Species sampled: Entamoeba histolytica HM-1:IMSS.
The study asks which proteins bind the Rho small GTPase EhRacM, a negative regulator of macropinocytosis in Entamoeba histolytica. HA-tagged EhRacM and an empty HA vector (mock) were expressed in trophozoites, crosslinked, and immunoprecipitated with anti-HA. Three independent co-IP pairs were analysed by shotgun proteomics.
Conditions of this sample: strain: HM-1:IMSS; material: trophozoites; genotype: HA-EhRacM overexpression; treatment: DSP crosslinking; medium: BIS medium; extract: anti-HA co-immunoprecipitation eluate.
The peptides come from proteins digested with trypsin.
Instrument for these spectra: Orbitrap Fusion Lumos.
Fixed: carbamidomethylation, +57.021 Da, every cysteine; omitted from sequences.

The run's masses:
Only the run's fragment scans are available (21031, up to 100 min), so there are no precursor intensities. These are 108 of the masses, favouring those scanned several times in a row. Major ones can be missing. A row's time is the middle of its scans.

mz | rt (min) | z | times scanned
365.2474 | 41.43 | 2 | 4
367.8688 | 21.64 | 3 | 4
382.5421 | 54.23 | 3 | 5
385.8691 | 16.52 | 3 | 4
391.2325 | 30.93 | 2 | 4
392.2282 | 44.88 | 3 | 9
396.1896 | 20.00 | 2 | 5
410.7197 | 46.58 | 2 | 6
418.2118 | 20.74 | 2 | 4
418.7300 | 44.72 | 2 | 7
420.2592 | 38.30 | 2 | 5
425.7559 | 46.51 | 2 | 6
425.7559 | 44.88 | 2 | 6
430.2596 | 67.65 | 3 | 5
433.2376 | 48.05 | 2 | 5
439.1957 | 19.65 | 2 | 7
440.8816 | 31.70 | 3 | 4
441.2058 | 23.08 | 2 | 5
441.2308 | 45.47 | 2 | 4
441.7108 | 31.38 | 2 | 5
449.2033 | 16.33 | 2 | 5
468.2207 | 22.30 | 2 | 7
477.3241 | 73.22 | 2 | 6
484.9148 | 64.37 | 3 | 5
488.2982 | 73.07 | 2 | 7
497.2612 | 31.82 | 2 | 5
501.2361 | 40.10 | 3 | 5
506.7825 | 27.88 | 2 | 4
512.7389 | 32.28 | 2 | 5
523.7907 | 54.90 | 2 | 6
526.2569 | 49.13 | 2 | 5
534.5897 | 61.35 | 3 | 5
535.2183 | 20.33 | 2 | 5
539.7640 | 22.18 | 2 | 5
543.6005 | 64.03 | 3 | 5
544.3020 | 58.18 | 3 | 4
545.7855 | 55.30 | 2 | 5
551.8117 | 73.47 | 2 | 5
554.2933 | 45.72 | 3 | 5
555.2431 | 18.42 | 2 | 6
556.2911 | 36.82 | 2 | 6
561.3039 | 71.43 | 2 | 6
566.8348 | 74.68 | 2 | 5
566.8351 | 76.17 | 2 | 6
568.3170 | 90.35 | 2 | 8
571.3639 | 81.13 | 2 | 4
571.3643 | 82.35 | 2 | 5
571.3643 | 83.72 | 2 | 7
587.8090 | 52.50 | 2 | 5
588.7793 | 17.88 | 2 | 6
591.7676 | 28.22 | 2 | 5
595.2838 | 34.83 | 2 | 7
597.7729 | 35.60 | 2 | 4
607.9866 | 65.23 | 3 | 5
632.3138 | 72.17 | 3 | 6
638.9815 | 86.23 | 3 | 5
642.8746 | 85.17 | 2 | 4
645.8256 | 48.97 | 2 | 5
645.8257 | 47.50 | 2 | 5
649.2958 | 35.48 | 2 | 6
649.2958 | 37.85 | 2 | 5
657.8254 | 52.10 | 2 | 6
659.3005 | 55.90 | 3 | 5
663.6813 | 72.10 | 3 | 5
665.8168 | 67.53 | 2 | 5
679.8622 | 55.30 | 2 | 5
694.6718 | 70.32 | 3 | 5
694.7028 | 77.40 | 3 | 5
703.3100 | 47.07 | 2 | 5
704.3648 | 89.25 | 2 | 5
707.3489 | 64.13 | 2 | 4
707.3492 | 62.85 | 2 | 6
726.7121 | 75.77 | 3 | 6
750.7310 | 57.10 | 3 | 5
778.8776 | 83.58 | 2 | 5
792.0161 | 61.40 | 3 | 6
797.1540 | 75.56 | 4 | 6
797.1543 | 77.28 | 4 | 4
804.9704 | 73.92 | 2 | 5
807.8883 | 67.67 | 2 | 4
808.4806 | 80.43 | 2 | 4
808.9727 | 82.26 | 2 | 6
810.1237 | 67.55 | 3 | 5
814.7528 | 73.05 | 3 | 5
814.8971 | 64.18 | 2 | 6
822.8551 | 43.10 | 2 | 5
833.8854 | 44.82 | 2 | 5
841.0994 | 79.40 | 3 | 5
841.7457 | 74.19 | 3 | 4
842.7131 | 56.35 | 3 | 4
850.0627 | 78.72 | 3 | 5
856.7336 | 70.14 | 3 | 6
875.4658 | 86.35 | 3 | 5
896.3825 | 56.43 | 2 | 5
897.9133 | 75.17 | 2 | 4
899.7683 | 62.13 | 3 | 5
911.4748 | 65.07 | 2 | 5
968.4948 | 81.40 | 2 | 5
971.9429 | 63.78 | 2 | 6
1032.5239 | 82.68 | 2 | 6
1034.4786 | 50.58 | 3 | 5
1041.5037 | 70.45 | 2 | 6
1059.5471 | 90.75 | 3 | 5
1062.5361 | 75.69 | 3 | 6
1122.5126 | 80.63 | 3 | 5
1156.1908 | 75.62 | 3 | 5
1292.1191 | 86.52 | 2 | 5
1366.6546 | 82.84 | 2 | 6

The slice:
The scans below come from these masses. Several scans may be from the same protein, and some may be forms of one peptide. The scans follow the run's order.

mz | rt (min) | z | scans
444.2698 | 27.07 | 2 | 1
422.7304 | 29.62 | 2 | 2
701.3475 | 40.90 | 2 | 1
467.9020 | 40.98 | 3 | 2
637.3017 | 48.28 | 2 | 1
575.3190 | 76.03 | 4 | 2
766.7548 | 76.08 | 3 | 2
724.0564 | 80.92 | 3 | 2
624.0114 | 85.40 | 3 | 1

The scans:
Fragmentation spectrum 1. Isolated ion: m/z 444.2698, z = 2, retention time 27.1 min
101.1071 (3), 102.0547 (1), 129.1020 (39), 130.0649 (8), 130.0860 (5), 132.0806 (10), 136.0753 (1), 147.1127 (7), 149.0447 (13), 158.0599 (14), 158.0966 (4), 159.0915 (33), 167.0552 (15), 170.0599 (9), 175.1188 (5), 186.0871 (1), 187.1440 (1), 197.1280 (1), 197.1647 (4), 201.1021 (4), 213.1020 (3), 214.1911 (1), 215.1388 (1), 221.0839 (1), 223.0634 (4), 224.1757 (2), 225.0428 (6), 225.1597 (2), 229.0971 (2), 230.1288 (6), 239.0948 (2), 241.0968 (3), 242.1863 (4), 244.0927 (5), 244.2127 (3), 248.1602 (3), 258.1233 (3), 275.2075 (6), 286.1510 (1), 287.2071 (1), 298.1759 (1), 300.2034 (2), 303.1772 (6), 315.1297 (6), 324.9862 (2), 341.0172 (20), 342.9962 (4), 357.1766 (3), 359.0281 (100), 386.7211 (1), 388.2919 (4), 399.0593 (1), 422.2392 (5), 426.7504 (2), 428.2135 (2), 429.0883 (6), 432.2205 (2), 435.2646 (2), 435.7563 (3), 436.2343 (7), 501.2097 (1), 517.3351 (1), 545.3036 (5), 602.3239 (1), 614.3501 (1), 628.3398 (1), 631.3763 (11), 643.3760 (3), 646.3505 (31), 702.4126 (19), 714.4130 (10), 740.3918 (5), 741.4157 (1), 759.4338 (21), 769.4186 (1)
Annotation: a1 101.11; imm(E) 102.05; y1 175.12; a2 214.19; b2-H2O 224.18; b2-NH3 225.16; b2 242.19; y2-NH3 286.15; y2 303.18; y3 432.22; precursor-H2O 2+ 435.26; precursor-NH3 2+ 435.76; y4 545.30; y5-H2O 628.34; y5 646.35; y6 759.43
What it could be:
1. KLTLEQR [99%]
Source protein: 60S ribosomal protein L5, putative (EHI_006860, C4LU56)
Further peaks fit a co-eluting peptide: WANEIKK (2+, m/z 444.75): y1 147.11; b2 258.12; y2 275.21; y3 388.29; b4 501.21; y4 517.34; y5 631.38; y6 702.41

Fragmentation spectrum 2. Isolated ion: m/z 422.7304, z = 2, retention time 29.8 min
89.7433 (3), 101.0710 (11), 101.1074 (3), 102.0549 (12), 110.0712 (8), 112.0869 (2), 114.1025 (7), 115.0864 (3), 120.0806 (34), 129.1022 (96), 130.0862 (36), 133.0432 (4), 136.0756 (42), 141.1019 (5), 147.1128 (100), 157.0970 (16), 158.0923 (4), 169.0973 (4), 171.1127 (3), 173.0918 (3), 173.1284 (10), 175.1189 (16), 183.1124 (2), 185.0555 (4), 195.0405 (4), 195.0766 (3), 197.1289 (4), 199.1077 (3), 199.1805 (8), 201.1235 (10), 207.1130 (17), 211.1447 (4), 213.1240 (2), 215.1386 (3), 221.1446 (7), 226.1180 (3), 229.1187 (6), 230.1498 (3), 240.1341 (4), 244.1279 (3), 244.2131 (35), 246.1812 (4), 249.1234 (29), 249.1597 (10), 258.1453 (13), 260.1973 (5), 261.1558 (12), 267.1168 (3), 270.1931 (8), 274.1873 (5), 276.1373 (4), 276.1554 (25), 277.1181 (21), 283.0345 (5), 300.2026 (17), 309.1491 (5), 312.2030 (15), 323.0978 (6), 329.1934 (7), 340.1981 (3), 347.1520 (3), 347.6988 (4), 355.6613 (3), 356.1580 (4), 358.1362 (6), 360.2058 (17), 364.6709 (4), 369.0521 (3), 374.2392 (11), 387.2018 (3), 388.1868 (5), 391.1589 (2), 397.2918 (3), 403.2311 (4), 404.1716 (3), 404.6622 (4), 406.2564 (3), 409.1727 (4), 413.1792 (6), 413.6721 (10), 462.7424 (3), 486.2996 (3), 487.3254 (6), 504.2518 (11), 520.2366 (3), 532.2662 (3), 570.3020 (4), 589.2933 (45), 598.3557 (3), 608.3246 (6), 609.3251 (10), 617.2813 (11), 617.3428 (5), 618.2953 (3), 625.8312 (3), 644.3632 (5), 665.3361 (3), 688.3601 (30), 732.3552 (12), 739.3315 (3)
Annotation: imm(E) 102.05; imm(R-NH3) 112.09; a2 129.10; b2 157.10; y1-NH3 158.09; y1 175.12; y2 274.19; y3 403.23; y5 589.29; y6 688.36
What it could be:
1. GVVGEEVR [99%]
Source protein: Chaperone protein dnaK, putative (EHI_037230, C4M7P0)

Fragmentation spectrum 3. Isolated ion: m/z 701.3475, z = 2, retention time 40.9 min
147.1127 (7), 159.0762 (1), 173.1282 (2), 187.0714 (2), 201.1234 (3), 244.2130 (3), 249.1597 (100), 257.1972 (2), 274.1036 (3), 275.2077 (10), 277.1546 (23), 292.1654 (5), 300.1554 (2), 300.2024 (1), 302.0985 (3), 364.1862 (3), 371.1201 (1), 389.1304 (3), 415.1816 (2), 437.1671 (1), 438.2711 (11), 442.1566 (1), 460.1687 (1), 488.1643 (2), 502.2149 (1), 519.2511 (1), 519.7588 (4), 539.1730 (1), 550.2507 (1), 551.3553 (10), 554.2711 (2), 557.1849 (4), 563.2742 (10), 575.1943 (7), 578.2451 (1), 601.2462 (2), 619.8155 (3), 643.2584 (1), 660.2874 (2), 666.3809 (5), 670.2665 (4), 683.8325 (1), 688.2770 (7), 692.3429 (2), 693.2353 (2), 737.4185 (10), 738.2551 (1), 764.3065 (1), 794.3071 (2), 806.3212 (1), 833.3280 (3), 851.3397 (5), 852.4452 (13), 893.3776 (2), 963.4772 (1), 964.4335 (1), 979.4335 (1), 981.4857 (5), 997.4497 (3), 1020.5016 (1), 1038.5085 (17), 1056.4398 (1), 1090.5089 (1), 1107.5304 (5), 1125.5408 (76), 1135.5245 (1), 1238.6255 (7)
Annotation: y1 147.11; GE-CO internal 159.08; LS-CO internal 173.13; GE internal 187.07; LS internal 201.12; a2 249.16; y2-H2O 257.20; SGE internal 274.10; y2 275.21; b2 277.15; YK internal 292.17; ADL internal 300.16; GED internal 302.10; b3 364.19; SGED internal 389.13; DADL internal 415.18; y3 438.27; y9 2+ 519.76; b5 550.25; y4 551.36; y10-H2O 2+ 554.27; y10 2+ 563.27; y11 2+ 619.82; y5 666.38; precursor-H2O 2+ 692.34; y6 737.42; b8-H2O 833.33; b8 851.34; y7 852.45; y8-H2O 963.48; b9 964.43; y8 981.49; y9-H2O 1020.50; y9 1038.51; y10-H2O 1107.53; y10 1125.54; y11 1238.63
What it could be:
1. YLSGEDADLYKK [99%]
Source protein: 60S ribosomal protein L5, putative (EHI_006860, C4LU56)

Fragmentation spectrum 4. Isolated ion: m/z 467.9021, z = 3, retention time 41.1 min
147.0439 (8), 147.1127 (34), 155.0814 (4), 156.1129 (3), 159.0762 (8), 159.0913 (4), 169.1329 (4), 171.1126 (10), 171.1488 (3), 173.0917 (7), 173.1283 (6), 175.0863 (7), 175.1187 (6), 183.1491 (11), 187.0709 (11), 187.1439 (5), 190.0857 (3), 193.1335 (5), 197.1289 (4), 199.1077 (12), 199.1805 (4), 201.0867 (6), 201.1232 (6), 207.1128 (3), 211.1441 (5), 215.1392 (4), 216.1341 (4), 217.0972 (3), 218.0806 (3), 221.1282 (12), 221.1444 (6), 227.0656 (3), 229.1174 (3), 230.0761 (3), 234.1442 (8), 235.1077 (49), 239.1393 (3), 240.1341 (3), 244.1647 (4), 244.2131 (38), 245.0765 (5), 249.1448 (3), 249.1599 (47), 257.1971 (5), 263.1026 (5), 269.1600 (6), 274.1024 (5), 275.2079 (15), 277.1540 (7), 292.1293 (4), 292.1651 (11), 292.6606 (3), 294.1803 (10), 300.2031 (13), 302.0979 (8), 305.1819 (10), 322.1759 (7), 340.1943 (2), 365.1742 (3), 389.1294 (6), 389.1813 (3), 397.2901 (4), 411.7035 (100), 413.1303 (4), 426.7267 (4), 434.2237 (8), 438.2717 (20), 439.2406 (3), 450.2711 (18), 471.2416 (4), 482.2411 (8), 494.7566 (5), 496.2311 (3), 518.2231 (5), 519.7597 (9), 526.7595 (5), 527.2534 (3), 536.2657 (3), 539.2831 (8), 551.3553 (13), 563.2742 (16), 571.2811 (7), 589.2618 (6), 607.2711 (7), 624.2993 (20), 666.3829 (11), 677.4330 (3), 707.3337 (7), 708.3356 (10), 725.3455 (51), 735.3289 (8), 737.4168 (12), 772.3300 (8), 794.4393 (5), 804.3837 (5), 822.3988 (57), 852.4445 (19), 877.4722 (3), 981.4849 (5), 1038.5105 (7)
The same neutral mass as scan 3, at another charge and at about the same time. Shared peaks include that scan's y4, y5, y6, y7, y8, y9, y9 2+ and y10 2+.
Annotation: y1 147.11; a2 249.16; y2-H2O 257.20; SGE internal 274.10; y2 275.21; b2 277.15; GED internal 302.10; SGED internal 389.13; y7 2+ 426.73; y3 438.27; y8-H2O 2+ 482.24; y9 2+ 519.76; y4 551.36; y10 2+ 563.27; y5 666.38; y6 737.42; y7 852.44; y8 981.48; y9 1038.51
What it could be:
1. YLSGEDADLYKK [99%]
Source protein: 60S ribosomal protein L5, putative (EHI_006860, C4LU56)

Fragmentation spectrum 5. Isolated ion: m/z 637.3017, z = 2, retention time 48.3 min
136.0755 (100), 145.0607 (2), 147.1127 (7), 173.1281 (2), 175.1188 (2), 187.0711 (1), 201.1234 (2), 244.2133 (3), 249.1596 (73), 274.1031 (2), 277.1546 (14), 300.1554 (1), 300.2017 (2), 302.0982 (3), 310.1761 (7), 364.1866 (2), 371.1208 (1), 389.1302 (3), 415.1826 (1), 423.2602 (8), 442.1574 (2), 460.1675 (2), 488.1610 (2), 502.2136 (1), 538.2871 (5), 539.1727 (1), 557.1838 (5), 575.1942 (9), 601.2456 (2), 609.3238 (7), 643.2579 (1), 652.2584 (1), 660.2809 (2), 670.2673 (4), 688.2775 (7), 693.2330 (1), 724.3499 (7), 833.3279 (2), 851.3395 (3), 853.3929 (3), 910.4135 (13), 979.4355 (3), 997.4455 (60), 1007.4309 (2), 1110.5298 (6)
Against scan 3, the neutral mass is about 128.09 Da lighter. The peaks in common include scan 3's b2, b3, b8 and y1. Moved by the same mass: that scan's y3 to 310.18 (y2 here), y4 to 423.26 (y3 here), y5 to 538.29 (y4 here), y6 to 609.32 (y5 here), y7 to 724.35 (y6 here).
Annotation: imm(Y) 136.08; SG internal 145.06; y1 147.11; LS-CO internal 173.13; GE internal 187.07; LS internal 201.12; a2 249.16; SGE internal 274.10; b2 277.15; ADL internal 300.16; GED internal 302.10; y2 310.18; b3 364.19; SGED internal 389.13; DADL internal 415.18; y3 423.26; y4 538.29; y5 609.32; y6 724.35; b8-H2O 833.33; b8 851.34; y7 853.39; y8 910.41; y9-H2O 979.44; y9 997.45; y10 1110.53
What it could be:
1. YLSGEDADLYK [99%]
Source protein: 60S ribosomal protein L5, putative (EHI_006860, C4LU56)

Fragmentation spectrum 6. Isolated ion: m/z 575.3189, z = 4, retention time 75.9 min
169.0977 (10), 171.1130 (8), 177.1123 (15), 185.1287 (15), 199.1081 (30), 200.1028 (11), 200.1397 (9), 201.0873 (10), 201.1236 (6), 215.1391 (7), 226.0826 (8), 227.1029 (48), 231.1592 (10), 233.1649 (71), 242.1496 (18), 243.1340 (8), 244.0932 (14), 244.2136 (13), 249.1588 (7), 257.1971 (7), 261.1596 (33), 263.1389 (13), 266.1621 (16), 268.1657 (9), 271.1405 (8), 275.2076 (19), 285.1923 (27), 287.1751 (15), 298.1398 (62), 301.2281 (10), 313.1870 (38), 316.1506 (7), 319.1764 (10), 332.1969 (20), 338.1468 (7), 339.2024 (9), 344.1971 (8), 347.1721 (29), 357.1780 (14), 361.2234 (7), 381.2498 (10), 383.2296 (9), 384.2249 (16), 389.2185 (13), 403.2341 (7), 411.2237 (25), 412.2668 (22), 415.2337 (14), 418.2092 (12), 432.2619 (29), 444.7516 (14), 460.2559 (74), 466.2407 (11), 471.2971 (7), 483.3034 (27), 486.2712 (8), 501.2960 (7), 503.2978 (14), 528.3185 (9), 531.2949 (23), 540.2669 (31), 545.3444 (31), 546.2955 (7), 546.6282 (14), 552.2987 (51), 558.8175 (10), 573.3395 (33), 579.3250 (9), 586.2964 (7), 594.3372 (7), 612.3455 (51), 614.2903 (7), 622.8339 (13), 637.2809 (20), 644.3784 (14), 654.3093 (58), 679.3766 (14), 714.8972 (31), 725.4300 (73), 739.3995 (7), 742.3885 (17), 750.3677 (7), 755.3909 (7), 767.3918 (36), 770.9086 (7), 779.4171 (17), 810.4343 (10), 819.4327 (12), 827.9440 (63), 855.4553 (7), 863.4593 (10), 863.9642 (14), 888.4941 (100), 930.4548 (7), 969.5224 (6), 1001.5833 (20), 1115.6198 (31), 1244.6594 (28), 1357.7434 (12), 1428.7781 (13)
Annotation: AP internal 169.10; GI internal 171.11; IA internal 185.13; PE-CO internal 199.11; AAG internal 200.10; EA internal 201.09; LE-CO internal 215.14; EN-H2O internal 226.08; PE internal 227.10; a2 233.16; AGI internal 242.15; LE internal 243.13; EN internal 244.09; y2-H2O 257.20; b2 261.16; HK internal 266.16; y2 275.21; APE internal 298.14; IAAG internal 313.19; b3 332.20; EAH internal 338.15; GIAP internal 339.20; LEN internal 357.18; b4 403.23; IAPE internal 411.22; y3 412.27; a5 432.26; y7 2+ 444.75; b5 460.26; EAHK internal 466.24; y4 483.30; y8 2+ 501.30; PEALE internal 540.27; a6 545.34; y14 3+ 552.30; b6 573.34; y5-H2O 594.34; y5 612.35; y10 2+ 622.83; b7 644.38; PEALEN internal 654.31; y11 2+ 679.38; y12 2+ 714.90; y6 725.43; y13-NH3 2+ 770.91; y13 2+ 779.42; y14-NH3 2+ 819.43; y14 2+ 827.94; y15 2+ 863.46; y15 2+ 13C 863.96; y7 888.49; y8 1001.58; y9 1115.62; y10 1244.66; y11 1357.74; y12 1428.78
What it could be:
1. FIAAGIAPEALENIYIEAHKK [99%]
Source protein: 60S ribosomal protein L5, putative (EHI_006860, C4LU56)

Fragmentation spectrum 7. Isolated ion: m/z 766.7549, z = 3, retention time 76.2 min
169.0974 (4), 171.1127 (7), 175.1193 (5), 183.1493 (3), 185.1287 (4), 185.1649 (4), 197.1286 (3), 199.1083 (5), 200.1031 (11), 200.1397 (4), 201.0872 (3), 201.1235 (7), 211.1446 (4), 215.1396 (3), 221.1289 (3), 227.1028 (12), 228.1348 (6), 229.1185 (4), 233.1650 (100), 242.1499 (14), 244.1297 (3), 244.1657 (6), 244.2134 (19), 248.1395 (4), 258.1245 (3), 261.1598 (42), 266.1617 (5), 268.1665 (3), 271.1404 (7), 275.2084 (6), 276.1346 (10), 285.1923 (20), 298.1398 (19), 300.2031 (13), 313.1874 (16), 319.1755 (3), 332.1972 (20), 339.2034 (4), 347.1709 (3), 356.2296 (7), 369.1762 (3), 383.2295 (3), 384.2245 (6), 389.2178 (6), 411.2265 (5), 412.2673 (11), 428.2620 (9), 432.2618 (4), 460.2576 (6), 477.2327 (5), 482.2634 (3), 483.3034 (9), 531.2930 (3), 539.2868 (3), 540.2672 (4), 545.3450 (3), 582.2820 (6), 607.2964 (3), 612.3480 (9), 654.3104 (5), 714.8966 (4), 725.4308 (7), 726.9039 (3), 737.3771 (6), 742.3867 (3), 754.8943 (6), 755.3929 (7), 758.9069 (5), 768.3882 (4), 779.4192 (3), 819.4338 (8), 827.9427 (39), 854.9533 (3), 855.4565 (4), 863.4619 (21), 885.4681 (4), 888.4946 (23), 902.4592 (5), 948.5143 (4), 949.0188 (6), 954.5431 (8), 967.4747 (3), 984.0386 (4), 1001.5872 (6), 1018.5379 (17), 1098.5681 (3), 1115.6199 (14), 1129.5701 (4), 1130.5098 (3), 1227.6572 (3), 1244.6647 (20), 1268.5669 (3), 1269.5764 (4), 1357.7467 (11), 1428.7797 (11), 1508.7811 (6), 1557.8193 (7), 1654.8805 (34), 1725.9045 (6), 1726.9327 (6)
The same neutral mass as scan 6, at another charge and at about the same time. Shared peaks include that scan's y9, y10, y11, y12, y12 2+, y13 2+, y14 2+ and y15 2+.
Annotation: AP internal 169.10; GI internal 171.11; IA internal 185.13; PE-CO internal 199.11; AAG internal 200.10; NI-CO internal 200.14; EA internal 201.09; PE internal 227.10; NI internal 228.13; a2 233.17; AGI internal 242.15; b2 261.16; HK internal 266.16; y2 275.21; APE internal 298.14; IAAG internal 313.19; b3 332.20; GIAP internal 339.20; APEA internal 369.18; IAPE internal 411.23; y3 412.27; a5 432.26; b5 460.26; YIEA internal 477.23; y4 483.30; PEALE internal 540.27; y5 612.35; PEALEN internal 654.31; y12 2+ 714.90; y6 725.43; y13 2+ 779.42; y14-NH3 2+ 819.43; y14 2+ 827.94; y15-NH3 2+ 854.95; y15-NH3 2+ 13C 855.46; y15 2+ 863.46; y7 888.49; y17 2+ 948.51; y17 2+ 13C 949.02; y18 2+ 984.04; y8 1001.59; y9 1115.62; y10 1244.66; y11 1357.75; y12 1428.78; y13 1557.82; y14 1654.88; y15 1725.90
What it could be:
1. FIAAGIAPEALENIYIEAHKK [99%]
Source protein: 60S ribosomal protein L5, putative (EHI_006860, C4LU56)

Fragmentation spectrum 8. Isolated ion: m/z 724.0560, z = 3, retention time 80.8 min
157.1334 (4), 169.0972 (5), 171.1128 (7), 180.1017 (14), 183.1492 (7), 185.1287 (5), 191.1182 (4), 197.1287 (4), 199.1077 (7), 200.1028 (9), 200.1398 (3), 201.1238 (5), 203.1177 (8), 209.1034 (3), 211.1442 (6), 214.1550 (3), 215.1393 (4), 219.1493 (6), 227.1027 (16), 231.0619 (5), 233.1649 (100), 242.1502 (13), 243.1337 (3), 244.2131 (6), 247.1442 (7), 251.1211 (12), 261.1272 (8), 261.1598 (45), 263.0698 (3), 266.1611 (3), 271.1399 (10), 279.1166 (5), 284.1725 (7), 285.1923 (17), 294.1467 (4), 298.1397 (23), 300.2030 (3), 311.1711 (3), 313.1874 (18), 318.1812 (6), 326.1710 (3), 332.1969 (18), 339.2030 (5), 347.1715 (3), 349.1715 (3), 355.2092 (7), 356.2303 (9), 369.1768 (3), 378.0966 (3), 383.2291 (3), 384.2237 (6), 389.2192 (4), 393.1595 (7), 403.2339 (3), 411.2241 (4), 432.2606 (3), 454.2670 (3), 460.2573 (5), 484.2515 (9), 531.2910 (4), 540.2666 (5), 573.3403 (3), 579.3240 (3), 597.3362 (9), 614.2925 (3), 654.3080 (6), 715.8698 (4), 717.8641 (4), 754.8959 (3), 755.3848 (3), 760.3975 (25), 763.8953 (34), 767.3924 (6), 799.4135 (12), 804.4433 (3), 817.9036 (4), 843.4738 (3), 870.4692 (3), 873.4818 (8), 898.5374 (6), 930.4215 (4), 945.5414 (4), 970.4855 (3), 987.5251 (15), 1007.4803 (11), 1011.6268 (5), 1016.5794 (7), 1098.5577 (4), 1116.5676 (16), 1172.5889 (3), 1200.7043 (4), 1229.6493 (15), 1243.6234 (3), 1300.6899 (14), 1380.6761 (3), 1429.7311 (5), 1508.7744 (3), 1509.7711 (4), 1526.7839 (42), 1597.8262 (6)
Against scan 7, the neutral mass is about 128.10 Da lighter. Recurring here: that scan's b2, b3 and b5. Moved by the same mass: that scan's y3 to 284.17 (y2 here), y4 to 355.21 (y3 here), y5 to 484.25 (y4 here), y6 to 597.34 (y5 here), y7 to 760.40 (y6 here).
Annotation: IA-CO internal 157.13; AP internal 169.10; GI internal 171.11; IA internal 185.13; PE-CO internal 199.11; AAG internal 200.10; AH internal 209.10; LE-CO internal 215.14; PE internal 227.10; a2 233.16; AGI internal 242.15; LE internal 243.13; b2 261.16; y2-H2O 266.16; y2 284.17; APE internal 298.14; IAAG internal 313.19; b3 332.20; GIAP internal 339.20; y3 355.21; APEA internal 369.18; b4 403.23; IAPE internal 411.22; a5 432.26; b5 460.26; y4 484.25; PEALE internal 540.27; b6 573.34; y5-H2O 579.32; y5 597.34; PEALEN internal 654.31; y13-H2O 2+ 754.90; y13-NH3 2+ 755.38; y6 760.40; y13 2+ 763.90; y14 2+ 799.41; b9 870.47; y7 873.48; y8 987.53; y9-H2O 1098.56; y9 1116.57; y10 1229.65; y11 1300.69; y12 1429.73; y13-H2O 1508.77; y13-NH3 1509.77; y13 1526.78; y14 1597.83
What it could be:
1. FIAAGIAPEALENIYIEAHK [99%]
Source protein: 60S ribosomal protein L5, putative (EHI_006860, C4LU56)

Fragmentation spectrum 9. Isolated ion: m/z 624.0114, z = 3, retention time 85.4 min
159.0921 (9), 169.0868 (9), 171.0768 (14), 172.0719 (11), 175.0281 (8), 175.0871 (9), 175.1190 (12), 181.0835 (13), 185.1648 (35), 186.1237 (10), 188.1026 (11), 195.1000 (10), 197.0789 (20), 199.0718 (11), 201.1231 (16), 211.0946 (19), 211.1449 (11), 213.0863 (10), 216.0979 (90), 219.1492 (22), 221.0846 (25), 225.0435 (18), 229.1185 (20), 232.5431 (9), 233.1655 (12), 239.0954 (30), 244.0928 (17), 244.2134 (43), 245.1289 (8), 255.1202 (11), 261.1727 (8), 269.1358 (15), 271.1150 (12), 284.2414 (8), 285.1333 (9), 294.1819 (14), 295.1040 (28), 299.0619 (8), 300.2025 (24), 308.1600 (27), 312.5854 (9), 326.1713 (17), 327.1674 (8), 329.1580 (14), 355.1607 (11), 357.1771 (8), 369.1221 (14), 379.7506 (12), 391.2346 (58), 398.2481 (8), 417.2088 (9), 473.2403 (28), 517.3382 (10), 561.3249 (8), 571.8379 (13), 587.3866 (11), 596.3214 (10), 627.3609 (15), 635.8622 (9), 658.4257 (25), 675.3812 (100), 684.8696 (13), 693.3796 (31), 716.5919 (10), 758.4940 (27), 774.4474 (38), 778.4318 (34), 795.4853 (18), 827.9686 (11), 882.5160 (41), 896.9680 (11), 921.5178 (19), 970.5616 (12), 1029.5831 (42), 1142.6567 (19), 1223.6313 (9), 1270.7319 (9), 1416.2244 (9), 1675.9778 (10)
Annotation: y1 175.12; a2 188.10; b2-NH3 199.07; b2 216.10; b4-NH3 355.16; IDQ internal 357.18; y7 2+ 398.25; y10 2+ 571.84; y5 587.39; y11-NH3 2+ 627.36; y11 2+ 635.86; y6 658.43; y12-NH3 2+ 684.87; y12 2+ 693.38; y14 2+ 778.43; y7 795.49; y15 2+ 827.97; y8 882.52; y9 1029.58; y10 1142.66; y11 1270.73
What it could be:
1. TNVGIDQLFSHAISLVR [99%]
Source protein: Rab family GTPase (EHI_012380, C4LTM9)

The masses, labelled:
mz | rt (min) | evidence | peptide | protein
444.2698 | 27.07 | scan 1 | KLTLEQR | 60S ribosomal protein L5, putative (C4LU56)
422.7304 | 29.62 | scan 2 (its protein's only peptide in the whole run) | GVVGEEVR | Chaperone protein dnaK, putative (C4M7P0) (rests on one peptide)
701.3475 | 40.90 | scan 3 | YLSGEDADLYKK | 60S ribosomal protein L5, putative (C4LU56)
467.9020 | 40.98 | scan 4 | YLSGEDADLYKK | 60S ribosomal protein L5, putative (C4LU56)
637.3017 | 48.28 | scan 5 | YLSGEDADLYK | 60S ribosomal protein L5, putative (C4LU56)
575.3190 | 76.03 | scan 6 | FIAAGIAPEALENIYIEAHKK | 60S ribosomal protein L5, putative (C4LU56)
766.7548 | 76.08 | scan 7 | FIAAGIAPEALENIYIEAHKK | 60S ribosomal protein L5, putative (C4LU56)
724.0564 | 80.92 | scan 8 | FIAAGIAPEALENIYIEAHK | 60S ribosomal protein L5, putative (C4LU56)
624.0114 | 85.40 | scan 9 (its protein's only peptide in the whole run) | TNVGIDQLFSHAISLVR | Rab family GTPase (C4LTM9) (rests on one peptide)

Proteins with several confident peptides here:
- Scans 1, 3, 4, 5, 6, 7 and 8: 5 peptides of 60S ribosomal protein L5, putative (EHI_006860, C4LU56). These scans cover residues 206-217, 222-242 and 265-271 of its 286 residues.